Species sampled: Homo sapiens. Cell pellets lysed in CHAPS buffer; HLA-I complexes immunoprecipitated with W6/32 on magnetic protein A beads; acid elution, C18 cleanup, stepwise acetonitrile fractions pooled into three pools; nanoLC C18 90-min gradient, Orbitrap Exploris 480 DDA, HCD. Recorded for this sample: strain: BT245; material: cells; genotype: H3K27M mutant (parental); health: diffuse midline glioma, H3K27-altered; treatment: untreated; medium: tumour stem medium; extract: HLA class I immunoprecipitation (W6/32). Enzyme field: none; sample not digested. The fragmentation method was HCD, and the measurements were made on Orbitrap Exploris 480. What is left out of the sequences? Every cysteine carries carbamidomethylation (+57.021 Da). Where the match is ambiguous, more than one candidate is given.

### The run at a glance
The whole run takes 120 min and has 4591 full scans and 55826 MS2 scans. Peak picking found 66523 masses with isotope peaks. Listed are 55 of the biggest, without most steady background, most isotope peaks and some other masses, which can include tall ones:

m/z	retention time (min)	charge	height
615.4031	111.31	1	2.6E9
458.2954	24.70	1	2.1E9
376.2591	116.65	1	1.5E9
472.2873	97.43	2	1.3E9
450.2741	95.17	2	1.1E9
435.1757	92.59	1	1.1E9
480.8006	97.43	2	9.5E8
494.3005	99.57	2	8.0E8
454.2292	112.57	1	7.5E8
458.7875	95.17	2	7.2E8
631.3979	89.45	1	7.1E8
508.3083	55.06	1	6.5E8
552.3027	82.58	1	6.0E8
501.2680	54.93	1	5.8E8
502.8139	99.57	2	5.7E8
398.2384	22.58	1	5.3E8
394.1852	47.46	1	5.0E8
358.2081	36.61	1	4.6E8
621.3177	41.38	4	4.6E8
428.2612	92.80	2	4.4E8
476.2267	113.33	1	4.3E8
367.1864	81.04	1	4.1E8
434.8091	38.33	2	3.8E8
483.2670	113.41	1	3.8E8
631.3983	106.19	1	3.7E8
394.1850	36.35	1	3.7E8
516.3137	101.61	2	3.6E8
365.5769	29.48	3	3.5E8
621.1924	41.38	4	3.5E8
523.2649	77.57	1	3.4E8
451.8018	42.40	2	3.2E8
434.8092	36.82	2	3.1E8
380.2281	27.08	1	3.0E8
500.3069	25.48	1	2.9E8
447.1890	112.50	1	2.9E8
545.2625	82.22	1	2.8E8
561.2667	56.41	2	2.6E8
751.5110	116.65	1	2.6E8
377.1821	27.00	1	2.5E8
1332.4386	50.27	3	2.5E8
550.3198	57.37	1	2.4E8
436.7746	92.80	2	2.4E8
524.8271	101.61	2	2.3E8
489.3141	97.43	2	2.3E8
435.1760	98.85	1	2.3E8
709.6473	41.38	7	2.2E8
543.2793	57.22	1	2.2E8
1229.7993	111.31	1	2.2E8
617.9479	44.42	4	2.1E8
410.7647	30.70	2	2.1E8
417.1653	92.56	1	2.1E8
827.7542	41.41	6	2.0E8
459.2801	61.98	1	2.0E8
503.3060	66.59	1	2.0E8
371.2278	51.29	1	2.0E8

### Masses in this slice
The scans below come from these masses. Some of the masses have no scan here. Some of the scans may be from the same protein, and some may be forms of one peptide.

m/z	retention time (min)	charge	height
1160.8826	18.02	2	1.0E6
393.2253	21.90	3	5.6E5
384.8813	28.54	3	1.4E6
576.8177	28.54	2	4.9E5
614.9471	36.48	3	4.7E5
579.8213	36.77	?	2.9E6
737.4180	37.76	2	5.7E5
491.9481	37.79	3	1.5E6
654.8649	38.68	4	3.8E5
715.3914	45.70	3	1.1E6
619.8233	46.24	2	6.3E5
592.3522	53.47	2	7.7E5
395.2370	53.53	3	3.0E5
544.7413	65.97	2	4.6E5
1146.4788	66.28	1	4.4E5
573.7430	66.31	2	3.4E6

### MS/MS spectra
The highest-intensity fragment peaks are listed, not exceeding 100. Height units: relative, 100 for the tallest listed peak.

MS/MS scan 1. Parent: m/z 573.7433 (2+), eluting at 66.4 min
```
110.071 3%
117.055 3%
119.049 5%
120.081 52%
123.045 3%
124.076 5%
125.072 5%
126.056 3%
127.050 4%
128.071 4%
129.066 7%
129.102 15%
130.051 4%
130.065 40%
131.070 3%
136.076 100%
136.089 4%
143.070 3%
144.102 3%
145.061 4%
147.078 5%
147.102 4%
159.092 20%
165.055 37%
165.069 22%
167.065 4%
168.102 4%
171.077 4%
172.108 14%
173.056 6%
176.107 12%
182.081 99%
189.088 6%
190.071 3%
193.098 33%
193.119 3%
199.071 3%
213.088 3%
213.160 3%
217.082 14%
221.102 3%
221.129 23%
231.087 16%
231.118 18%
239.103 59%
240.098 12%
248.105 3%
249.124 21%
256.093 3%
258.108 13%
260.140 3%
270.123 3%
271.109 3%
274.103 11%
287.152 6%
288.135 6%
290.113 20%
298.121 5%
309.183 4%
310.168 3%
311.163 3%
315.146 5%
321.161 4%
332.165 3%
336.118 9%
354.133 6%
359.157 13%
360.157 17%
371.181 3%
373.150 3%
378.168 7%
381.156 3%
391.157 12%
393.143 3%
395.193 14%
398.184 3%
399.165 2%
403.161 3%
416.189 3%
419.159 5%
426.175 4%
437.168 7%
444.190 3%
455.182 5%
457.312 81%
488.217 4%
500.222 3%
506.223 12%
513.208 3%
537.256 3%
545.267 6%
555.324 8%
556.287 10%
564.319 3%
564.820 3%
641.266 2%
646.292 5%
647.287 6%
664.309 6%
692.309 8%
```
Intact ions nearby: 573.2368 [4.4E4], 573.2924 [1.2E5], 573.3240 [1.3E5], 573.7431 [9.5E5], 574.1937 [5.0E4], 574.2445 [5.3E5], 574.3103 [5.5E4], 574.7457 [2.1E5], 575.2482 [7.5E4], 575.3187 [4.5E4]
Suggested sequence: FTEQWTDGY (secure, 99%)
From: Serine/threonine-protein kinase tousled-like 2 (TLK2, Q86UE8)
Marked peaks: imm. F = 120.081, imm. Y = 136.076, int. DG-CO = 145.061, imm. W = 159.092, int. DG = 173.056, y1 = 182.081, int. TD-CO = 189.088, int. TD-H2O = 199.071, int. TD = 217.082, a2 = 221.129, b2-H2O = 231.118, y2 = 239.103, int. EQ-H2O = 240.098, b2 = 249.124, int. TDG-H2O = 256.093, int. EQ = 258.108, int. WT-CO = 260.140, int. WT-H2O = 270.123, int. TDG = 274.103, int. QW-CO = 287.152, int. WT = 288.135, int. QW = 315.146, y3-H2O = 336.118, y3 = 354.133, int. TEQ = 359.157, b3-H2O = 360.157, b3 = 378.168, int. WTD = 403.161, y4-H2O = 437.168, int. EQW = 444.190, y4 = 455.182, b4-H2O = 488.217, b4 = 506.223, y5 = 641.266, a5 = 664.309, b5 = 692.309

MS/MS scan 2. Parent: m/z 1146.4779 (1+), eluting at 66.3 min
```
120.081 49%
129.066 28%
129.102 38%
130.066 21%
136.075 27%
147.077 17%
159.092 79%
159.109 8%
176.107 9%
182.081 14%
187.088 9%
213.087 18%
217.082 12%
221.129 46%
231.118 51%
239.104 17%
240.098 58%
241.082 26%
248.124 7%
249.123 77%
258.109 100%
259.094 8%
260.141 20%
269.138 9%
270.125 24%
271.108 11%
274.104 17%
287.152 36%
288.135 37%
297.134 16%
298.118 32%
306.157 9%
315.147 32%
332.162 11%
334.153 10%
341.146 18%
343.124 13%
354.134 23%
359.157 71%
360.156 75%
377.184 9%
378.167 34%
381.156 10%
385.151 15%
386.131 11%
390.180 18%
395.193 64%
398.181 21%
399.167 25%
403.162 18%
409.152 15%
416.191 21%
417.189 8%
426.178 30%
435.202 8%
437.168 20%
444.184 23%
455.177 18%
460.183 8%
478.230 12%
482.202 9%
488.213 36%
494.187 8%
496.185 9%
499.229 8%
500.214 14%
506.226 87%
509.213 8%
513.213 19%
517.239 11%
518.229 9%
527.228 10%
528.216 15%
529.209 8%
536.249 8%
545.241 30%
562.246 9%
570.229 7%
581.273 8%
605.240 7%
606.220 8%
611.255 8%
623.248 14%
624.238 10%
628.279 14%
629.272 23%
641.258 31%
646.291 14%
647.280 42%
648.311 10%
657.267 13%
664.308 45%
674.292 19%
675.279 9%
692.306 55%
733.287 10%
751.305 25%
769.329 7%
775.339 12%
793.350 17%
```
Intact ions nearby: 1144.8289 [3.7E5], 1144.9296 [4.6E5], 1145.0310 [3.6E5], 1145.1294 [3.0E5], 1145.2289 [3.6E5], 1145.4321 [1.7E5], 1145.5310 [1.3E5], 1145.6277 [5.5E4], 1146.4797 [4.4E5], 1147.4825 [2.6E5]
Same neutral mass as scan 1, at another charge and at about the same time. Recurring here: scan 1's b3, b4, b5, y1, y2, y3, y4 and y5.
Suggested sequence: FTEQWTDGY (secure, 99%)
From: Serine/threonine-protein kinase tousled-like 2 (TLK2, Q86UE8)
Marked peaks: imm. F = 120.081, imm. Y = 136.075, imm. W = 159.092, y1 = 182.081, a2 = 221.129, y2 = 239.104, b2 = 249.123, int. TDG = 274.104, int. TEQ-H2O = 341.146, y3 = 354.134, int. TEQ = 359.157, b3 = 378.167, int. WTD-H2O = 385.151, int. QWT-H2O = 398.181, int. WTD = 403.162, int. QWT = 416.191, y4-H2O = 437.168, y4 = 455.177, int. WTDG = 460.183, a4 = 478.230, b4-H2O = 488.213, b4 = 506.226, y5-H2O = 623.248, y5 = 641.258, a5 = 664.308, b5-H2O = 674.292, b5-NH3 = 675.279, b5 = 692.306, y6-H2O = 751.305, y6 = 769.329, b6-H2O = 775.339, b6 = 793.350

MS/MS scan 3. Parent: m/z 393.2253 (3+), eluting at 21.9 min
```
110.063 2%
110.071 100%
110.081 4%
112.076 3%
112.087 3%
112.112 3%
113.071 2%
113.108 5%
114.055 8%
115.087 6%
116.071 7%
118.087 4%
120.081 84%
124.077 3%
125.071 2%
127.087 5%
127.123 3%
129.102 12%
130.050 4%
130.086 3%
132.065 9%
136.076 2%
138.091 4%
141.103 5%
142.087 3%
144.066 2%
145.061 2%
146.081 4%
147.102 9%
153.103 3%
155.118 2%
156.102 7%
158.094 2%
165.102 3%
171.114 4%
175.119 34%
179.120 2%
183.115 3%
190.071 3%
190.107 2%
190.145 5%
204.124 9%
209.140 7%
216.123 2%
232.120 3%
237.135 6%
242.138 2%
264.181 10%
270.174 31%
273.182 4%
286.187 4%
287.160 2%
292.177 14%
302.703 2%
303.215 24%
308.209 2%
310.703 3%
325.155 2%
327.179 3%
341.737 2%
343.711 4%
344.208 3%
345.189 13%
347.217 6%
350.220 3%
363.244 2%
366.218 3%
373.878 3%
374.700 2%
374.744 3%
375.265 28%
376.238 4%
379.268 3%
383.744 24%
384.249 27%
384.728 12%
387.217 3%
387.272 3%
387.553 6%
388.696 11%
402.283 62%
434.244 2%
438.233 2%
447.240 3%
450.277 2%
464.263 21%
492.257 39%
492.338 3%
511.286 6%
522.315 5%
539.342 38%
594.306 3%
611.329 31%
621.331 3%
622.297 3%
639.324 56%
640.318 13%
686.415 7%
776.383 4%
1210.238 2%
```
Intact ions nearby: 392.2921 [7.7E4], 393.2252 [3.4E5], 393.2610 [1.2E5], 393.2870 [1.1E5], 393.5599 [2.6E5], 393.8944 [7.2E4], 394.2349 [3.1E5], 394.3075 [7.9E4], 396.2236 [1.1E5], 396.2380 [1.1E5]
Suggested sequence: RTSFFHVKR (secure, 99%)
From: AP-2 complex subunit mu (AP2M1, Q96CW1)
Marked peaks: imm. H = 110.071, imm. R-NH3 = 112.087, imm. F = 120.081, y1-NH3 = 158.094, y1 = 175.119, int. HV-CO = 209.140, int. HV = 237.135, y4++ = 270.174, y2-NH3 = 286.187, y2 = 303.215, b3-H2O = 327.179, y5++ = 343.711, b3 = 345.189, p-H2O+++ = 387.217, p-NH3+++ = 387.553, b6++ = 388.696, y3 = 402.283, b7++ = 438.233, a4 = 464.263, b4 = 492.257, y8++ = 511.286, y4-NH3 = 522.315, y4 = 539.342, a5 = 611.329, b5-NH3 = 622.297, b5 = 639.324, y5 = 686.415, b6 = 776.383

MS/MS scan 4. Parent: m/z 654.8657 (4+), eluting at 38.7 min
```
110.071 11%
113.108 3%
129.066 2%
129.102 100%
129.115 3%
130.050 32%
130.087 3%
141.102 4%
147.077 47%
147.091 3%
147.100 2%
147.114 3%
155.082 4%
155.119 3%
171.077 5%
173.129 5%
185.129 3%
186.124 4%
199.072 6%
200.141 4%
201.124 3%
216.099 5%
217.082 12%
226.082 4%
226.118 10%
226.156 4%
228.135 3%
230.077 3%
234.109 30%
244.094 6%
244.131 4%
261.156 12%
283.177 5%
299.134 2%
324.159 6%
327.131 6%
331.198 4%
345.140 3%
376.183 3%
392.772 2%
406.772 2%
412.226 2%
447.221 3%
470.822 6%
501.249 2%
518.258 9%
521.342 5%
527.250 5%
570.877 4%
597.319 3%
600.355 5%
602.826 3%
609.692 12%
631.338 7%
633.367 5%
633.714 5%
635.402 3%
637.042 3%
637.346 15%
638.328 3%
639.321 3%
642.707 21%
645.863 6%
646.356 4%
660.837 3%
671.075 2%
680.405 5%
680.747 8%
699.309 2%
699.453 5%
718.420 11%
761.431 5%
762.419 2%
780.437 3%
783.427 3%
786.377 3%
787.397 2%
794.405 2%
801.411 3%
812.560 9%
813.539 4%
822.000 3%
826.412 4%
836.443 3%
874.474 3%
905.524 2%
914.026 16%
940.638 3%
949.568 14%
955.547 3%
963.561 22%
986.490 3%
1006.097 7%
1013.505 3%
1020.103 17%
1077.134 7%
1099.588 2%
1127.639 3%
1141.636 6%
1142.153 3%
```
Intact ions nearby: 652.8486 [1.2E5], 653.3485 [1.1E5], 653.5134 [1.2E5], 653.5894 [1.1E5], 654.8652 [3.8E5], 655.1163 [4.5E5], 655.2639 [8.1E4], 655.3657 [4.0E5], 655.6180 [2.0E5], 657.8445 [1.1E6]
Suggested sequence: SKRTLLIKTVETRDGQVINETSQ (secure, 99%)
From: Vimentin (VIM, P08670)
Marked peaks: y1-H2O = 129.066, imm. R = 129.115, y1-NH3 = 130.050, y1 = 147.077, y2-H2O = 216.099, y2-NH3 = 217.082, y2 = 234.109, int. NET-H2O = 327.131, int. NET = 345.140, b7++ = 406.772, b8++ = 470.822, b9++ = 521.342, b10++ = 570.877, b16+++ = 609.692, b11++ = 635.402, b17+++ = 642.707, b18+++ = 680.405, b6 = 699.453, b19+++ = 718.420, b20+++ = 761.431, b16++ = 914.026, b8 = 940.638, b17++ = 963.561, b18++ = 1020.103, b19++ = 1077.134, b20++ = 1141.636

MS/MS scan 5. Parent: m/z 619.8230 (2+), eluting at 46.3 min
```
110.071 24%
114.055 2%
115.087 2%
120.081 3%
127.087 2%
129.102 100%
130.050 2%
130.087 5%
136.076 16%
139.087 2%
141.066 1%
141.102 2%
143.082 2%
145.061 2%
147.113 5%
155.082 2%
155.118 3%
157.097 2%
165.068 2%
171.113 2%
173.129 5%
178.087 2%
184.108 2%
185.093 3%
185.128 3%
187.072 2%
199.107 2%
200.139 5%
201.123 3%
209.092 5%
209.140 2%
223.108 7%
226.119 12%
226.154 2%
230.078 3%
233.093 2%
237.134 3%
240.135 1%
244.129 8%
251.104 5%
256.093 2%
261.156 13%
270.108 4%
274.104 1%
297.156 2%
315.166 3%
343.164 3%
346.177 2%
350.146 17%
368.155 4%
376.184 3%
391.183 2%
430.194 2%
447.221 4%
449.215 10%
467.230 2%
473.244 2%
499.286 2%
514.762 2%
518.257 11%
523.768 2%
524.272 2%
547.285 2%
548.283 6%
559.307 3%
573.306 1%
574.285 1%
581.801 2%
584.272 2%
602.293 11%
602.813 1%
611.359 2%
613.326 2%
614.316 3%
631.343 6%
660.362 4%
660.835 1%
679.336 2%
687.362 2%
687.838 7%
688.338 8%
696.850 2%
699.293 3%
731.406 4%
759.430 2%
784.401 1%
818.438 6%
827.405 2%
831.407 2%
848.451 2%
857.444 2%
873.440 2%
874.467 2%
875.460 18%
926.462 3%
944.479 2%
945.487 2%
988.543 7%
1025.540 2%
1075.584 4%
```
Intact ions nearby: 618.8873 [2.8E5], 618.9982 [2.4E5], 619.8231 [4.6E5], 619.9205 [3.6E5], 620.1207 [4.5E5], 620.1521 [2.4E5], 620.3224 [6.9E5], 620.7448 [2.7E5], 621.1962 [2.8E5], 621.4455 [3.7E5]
Suggested sequence: YSLGSALRPSTS (secure, 99%)
From: Vimentin (VIM, P08670)
Marked peaks: imm. Y = 136.076, a2 = 223.108, b2-H2O = 233.093, b2 = 251.104, b3-H2O = 346.177, y4 = 391.183, y5 = 547.285, y6 = 660.362, y7 = 731.406, y8 = 818.438, y9-H2O = 857.444, y9 = 875.460, y10 = 988.543, y11 = 1075.584

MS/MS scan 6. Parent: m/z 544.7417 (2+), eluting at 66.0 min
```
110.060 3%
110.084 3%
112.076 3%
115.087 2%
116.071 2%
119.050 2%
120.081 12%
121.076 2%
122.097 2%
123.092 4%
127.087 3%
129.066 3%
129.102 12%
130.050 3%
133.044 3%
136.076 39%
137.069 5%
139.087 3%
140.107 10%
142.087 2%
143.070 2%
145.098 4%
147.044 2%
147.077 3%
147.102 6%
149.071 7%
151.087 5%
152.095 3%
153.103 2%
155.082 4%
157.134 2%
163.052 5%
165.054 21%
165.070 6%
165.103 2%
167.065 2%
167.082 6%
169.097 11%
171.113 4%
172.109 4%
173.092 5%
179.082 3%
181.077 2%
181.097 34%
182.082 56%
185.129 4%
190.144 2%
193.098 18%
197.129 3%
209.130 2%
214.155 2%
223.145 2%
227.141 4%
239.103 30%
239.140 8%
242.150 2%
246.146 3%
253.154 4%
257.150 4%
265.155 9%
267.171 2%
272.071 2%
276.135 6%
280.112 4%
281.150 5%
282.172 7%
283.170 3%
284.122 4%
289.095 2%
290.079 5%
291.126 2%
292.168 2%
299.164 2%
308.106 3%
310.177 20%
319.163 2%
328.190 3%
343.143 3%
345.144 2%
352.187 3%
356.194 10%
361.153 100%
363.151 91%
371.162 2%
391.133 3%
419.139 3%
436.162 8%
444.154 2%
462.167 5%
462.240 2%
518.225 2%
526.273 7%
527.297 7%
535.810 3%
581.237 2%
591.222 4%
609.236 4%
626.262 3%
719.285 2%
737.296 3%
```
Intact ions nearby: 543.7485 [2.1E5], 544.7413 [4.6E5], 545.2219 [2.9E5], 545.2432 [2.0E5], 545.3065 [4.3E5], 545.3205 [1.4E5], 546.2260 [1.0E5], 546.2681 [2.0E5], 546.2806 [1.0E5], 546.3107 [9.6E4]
Suggested sequence: ATECFQLGY (secure, 99%)
From: Palmitoyl thioesterase CPT1C (CPT1C, Q8TCG5)
Marked peaks: imm. F = 120.081, imm. C(cam) = 133.044, imm. Y = 136.076, a2 = 145.098, b2-H2O = 155.082, b2 = 173.092, y1 = 182.082, y2 = 239.103, b3-H2O = 284.122, y3 = 352.187, b4-H2O = 444.154, b4 = 462.167, y4-H2O = 462.240, a5 = 581.237, b5-H2O = 591.222, b5 = 609.236, b6-H2O = 719.285, b6 = 737.296

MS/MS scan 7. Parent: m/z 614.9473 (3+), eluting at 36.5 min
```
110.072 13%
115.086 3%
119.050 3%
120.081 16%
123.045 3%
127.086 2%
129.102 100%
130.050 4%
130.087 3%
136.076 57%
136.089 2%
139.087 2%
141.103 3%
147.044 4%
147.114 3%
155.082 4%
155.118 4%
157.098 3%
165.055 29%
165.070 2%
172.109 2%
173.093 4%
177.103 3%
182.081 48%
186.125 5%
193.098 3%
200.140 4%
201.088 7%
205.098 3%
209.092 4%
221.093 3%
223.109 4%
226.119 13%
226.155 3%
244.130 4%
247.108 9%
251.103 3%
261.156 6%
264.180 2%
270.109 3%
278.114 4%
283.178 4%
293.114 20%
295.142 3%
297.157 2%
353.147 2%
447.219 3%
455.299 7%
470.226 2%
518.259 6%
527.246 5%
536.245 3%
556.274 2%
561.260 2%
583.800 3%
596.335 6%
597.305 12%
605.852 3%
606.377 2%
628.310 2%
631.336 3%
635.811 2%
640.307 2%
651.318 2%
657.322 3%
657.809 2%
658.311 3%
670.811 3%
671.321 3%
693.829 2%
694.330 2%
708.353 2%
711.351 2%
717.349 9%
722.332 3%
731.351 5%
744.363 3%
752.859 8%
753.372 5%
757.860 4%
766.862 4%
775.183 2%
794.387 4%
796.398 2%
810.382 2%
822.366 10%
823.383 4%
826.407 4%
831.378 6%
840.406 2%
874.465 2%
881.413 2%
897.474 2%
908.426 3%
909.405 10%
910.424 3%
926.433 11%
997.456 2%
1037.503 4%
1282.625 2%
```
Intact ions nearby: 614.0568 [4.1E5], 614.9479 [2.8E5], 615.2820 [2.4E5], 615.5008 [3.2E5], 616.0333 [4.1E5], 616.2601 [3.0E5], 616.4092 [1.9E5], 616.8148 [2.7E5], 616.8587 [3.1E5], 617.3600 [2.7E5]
Suggested sequence: YSERTGQSKGYGFAEY (secure, 99%)
From: Ribonucleoprotein PTB-binding 1 (RAVER1, Q8IY67)
Marked peaks: imm. F = 120.081, imm. Y = 136.076, y1 = 182.081, a2 = 223.109, b2 = 251.103, int. GYG = 278.114, y2-H2O = 293.114, b4 = 536.245, b12++ = 657.809, b12++ M+1 = 658.311, b13-H2O++ = 722.332, b13++ = 731.351, b14-H2O++ = 757.860, b14++ = 766.862, b7 = 822.366, b15++ = 831.378, a8 = 881.413, b8 = 909.405, b9 = 1037.503

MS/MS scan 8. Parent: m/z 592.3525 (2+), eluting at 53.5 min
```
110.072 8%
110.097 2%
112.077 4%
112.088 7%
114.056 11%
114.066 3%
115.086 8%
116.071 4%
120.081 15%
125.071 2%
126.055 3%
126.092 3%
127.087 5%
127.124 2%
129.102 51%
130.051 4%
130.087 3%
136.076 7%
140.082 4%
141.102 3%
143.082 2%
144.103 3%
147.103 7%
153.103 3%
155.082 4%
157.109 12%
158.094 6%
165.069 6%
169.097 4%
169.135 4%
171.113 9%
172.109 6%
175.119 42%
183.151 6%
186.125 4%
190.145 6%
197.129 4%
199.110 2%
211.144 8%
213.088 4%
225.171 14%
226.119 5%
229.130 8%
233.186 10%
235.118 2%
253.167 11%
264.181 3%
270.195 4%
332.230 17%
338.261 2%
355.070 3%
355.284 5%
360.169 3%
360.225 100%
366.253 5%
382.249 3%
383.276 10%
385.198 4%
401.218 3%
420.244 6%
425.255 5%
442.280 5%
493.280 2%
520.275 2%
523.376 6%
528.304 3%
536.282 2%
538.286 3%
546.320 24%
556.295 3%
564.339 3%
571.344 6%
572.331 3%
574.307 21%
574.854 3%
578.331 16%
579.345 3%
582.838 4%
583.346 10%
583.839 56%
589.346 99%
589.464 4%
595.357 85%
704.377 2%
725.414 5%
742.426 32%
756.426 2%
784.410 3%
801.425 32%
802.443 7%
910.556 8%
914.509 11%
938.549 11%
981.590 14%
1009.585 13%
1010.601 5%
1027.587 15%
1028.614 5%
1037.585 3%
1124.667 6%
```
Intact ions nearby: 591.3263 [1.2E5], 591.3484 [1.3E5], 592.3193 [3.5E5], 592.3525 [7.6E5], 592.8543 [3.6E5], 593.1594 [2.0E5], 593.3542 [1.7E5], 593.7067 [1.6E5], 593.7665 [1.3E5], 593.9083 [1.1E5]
Suggested sequence: RLIPDFPVAR (secure, 99%)
From: ATPase WRNIP1 (WRNIP1, Q96S55)
Marked peaks: imm. R-NH3 = 112.088, imm. F = 120.081, y1-H2O = 157.109, y1-NH3 = 158.094, int. PV-CO = 169.135, int. VA = 171.113, y1 = 175.119, int. IP-CO = 183.151, int. PV = 197.129, int. IP = 211.144, int. PD = 213.088, y2-NH3 = 229.130, b2-NH3 = 253.167, b2 = 270.195, a3 = 355.284, b3-NH3 = 366.253, b3 = 383.276, y7++ = 401.218, b7++ = 420.244, y4-NH3 = 425.255, y4 = 442.280, b5-NH3 = 578.331, p-H2O++ = 583.346, p-NH3++ = 583.839, y5 = 589.346, b5 = 595.357, y6 = 704.377, b6 = 742.426, y7-NH3 = 784.410, y7 = 801.425, a8 = 910.556, y8 = 914.509, b8 = 938.549, a9 = 981.590, b9 = 1009.585, y9 = 1027.587

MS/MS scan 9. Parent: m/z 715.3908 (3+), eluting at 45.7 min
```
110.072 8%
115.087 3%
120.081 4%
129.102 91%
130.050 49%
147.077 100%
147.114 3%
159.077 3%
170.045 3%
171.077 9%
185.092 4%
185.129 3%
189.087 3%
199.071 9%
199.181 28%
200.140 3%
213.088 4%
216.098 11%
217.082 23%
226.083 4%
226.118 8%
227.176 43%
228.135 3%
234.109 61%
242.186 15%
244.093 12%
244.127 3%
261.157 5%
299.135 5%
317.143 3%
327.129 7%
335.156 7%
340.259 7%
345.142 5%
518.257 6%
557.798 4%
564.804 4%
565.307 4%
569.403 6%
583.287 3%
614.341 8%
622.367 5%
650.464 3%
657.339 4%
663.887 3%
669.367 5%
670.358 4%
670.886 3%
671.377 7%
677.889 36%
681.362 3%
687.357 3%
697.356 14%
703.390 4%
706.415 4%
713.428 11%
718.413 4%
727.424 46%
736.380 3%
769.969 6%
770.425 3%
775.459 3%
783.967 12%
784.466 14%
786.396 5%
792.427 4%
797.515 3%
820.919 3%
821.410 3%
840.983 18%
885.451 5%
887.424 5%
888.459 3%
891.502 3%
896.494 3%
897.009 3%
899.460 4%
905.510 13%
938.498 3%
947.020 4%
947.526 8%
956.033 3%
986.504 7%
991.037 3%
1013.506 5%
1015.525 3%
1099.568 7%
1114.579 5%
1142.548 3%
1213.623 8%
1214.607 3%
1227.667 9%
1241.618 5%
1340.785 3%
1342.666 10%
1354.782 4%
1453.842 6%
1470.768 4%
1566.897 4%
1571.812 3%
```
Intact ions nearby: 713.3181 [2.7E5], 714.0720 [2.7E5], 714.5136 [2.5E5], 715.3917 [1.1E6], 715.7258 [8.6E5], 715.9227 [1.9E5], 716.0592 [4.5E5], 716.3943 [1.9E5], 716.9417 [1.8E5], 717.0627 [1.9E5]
Relative to scan 4, this peptide measures about 472.28 Da lighter. The peaks in common include that scan's y1 and y2. Moved by the same mass, divided by the ion's charge: scan 4's b6 to 227.176 (b2 here), b16++ to 677.889 (b12++ here), b17++ to 727.424 (b13++ here), b18++ to 783.967 (b14++ here), b19++ to 840.983 (b15++ here).
Suggested sequence: LLIKTVETRDGQVINETSQ (secure, 99%)
From: Vimentin (VIM, P08670)
Marked peaks: y1-NH3 = 130.050, y1 = 147.077, int. TS-H2O = 171.077, int. TS = 189.087, a2 = 199.181, int. QV-CO = 200.140, y2-H2O = 216.098, y2-NH3 = 217.082, int. NE-H2O = 226.083, b2 = 227.176, int. QV = 228.135, y2 = 234.109, int. IK = 242.186, int. NE = 244.093, y3-H2O = 317.143, int. NET-H2O = 327.129, y3 = 335.156, b3 = 340.259, int. NET = 345.142, b5 = 569.403, b6-H2O = 650.464, b12++ = 677.889, b13-H2O++ = 718.413, b13++ = 727.424, b14-NH3++ = 775.459, b14++ = 783.967, b14++ M+1 = 784.466, b7 = 797.515, b15++ = 840.983, b16++ = 905.510, b17-H2O++ = 947.020, b17-NH3++ = 947.526, b17++ = 956.033, b18-NH3++ = 991.037, b12 = 1354.782, b13 = 1453.842

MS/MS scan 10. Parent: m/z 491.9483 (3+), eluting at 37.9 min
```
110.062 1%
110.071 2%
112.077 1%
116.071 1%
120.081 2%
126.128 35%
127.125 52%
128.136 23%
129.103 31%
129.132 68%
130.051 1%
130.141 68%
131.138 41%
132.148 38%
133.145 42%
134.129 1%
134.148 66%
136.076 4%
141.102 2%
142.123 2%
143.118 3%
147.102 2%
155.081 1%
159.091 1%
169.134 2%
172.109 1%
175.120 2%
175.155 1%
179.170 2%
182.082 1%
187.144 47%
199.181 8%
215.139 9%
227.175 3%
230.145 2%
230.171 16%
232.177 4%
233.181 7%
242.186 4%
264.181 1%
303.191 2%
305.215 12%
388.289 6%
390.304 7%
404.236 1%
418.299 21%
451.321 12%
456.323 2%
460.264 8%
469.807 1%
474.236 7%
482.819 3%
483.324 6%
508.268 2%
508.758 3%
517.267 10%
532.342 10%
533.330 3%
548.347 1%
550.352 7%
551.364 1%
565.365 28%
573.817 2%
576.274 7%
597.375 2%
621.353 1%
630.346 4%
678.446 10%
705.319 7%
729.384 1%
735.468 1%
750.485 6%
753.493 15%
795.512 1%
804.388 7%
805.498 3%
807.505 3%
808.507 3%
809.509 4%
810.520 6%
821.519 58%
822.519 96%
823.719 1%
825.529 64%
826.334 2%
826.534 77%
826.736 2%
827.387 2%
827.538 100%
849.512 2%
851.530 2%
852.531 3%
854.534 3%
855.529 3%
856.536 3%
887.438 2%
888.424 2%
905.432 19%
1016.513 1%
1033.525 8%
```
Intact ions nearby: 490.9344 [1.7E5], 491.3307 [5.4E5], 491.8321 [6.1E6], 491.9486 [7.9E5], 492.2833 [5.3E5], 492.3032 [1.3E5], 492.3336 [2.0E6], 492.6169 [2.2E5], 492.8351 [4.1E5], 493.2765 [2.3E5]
Suggested sequence: TLLIKTVETRDGQ (probable, 90%)
From: Vimentin (VIM, P08670)
Marked peaks: y1-NH3 = 130.051, a2 = 187.144, b2 = 215.139, y9-H2O++ = 508.268, y9-NH3++ = 508.758, y9++ = 517.267, y10++ = 573.817, y5 = 576.274, y11-H2O++ = 621.353, y11++ = 630.346, y6 = 705.319, y7 = 804.388, y8-H2O = 887.438, y8 = 905.432, y9-NH3 = 1016.513, y9 = 1033.525

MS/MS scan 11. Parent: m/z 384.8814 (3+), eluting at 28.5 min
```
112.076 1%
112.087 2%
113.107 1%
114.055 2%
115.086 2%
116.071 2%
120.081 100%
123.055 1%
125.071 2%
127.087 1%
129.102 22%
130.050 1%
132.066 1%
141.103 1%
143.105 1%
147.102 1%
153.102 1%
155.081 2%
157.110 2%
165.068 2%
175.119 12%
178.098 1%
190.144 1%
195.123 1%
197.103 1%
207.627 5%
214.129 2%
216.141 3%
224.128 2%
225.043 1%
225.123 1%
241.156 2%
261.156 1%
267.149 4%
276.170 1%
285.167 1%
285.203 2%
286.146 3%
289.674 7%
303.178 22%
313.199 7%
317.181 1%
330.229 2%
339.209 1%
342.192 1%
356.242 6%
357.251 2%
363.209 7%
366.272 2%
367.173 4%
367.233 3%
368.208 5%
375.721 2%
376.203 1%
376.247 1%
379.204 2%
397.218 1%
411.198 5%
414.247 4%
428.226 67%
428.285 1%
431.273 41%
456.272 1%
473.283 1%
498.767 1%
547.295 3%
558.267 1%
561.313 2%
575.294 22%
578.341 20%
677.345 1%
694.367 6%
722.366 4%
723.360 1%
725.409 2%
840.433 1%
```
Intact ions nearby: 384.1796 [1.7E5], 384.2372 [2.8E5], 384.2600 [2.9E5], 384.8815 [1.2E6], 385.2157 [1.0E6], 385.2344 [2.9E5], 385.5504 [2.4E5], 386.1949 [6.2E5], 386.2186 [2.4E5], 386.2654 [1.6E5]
Suggested sequence: RGVDFFKQR (secure, 99%)
From: ATPase WRNIP1 (WRNIP1, Q96S55)
Marked peaks: imm. R-NH3 = 112.087, imm. F = 120.081, y1-H2O = 157.110, y1 = 175.119, b2-NH3 = 197.103, y3-NH3++ = 207.627, b2 = 214.129, y3++ = 216.141, int. FK = 276.170, y2-H2O = 285.167, a3 = 285.203, y4++ = 289.674, y2 = 303.178, b3 = 313.199, y5++ = 363.209, p-NH3+++ = 379.204, b4-NH3 = 411.198, y3-NH3 = 414.247, b4 = 428.226, y3 = 431.273, y8++ = 498.767, a5 = 547.295, b5-NH3 = 558.267, y4-NH3 = 561.313, b5 = 575.294, y4 = 578.341, a6 = 694.367, b6 = 722.366, y5 = 725.409, y6 = 840.433

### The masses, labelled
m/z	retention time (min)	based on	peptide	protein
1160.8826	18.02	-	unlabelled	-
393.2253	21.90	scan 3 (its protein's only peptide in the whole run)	RTSFFHVKR	AP2M1 (rests on one peptide)
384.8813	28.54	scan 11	RGVDFFKQR	WRNIP1
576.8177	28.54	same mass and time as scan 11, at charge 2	RGVDFFKQR	WRNIP1
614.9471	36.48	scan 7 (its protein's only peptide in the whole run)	YSERTGQSKGYGFAEY	RAVER1 (rests on one peptide)
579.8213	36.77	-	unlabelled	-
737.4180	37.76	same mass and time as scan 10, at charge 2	TLLIKTVETRDGQ	VIM
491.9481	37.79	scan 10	TLLIKTVETRDGQ	VIM
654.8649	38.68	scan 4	SKRTLLIKTVETRDGQVINETSQ	VIM
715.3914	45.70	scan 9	LLIKTVETRDGQVINETSQ	VIM
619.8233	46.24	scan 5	YSLGSALRPSTS	VIM
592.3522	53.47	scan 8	RLIPDFPVAR	WRNIP1
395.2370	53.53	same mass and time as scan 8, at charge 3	RLIPDFPVAR	WRNIP1
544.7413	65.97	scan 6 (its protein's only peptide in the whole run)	ATECFQLGY	CPT1C (rests on one peptide)
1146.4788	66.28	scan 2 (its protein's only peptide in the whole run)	FTEQWTDGY	TLK2 (rests on one peptide)
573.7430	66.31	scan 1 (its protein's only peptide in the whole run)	FTEQWTDGY	TLK2 (rests on one peptide)

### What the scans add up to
- Scans 4, 5, 9 and 10: 4 peptides of Vimentin (VIM, P08670). These scans cover residues 38-49 and 438-460 of its 466 residues.
- Scans 8 and 11: 2 peptides of ATPase WRNIP1 (WRNIP1, Q96S55). These scans cover residues 121-130 and 655-663 of its 665 residues.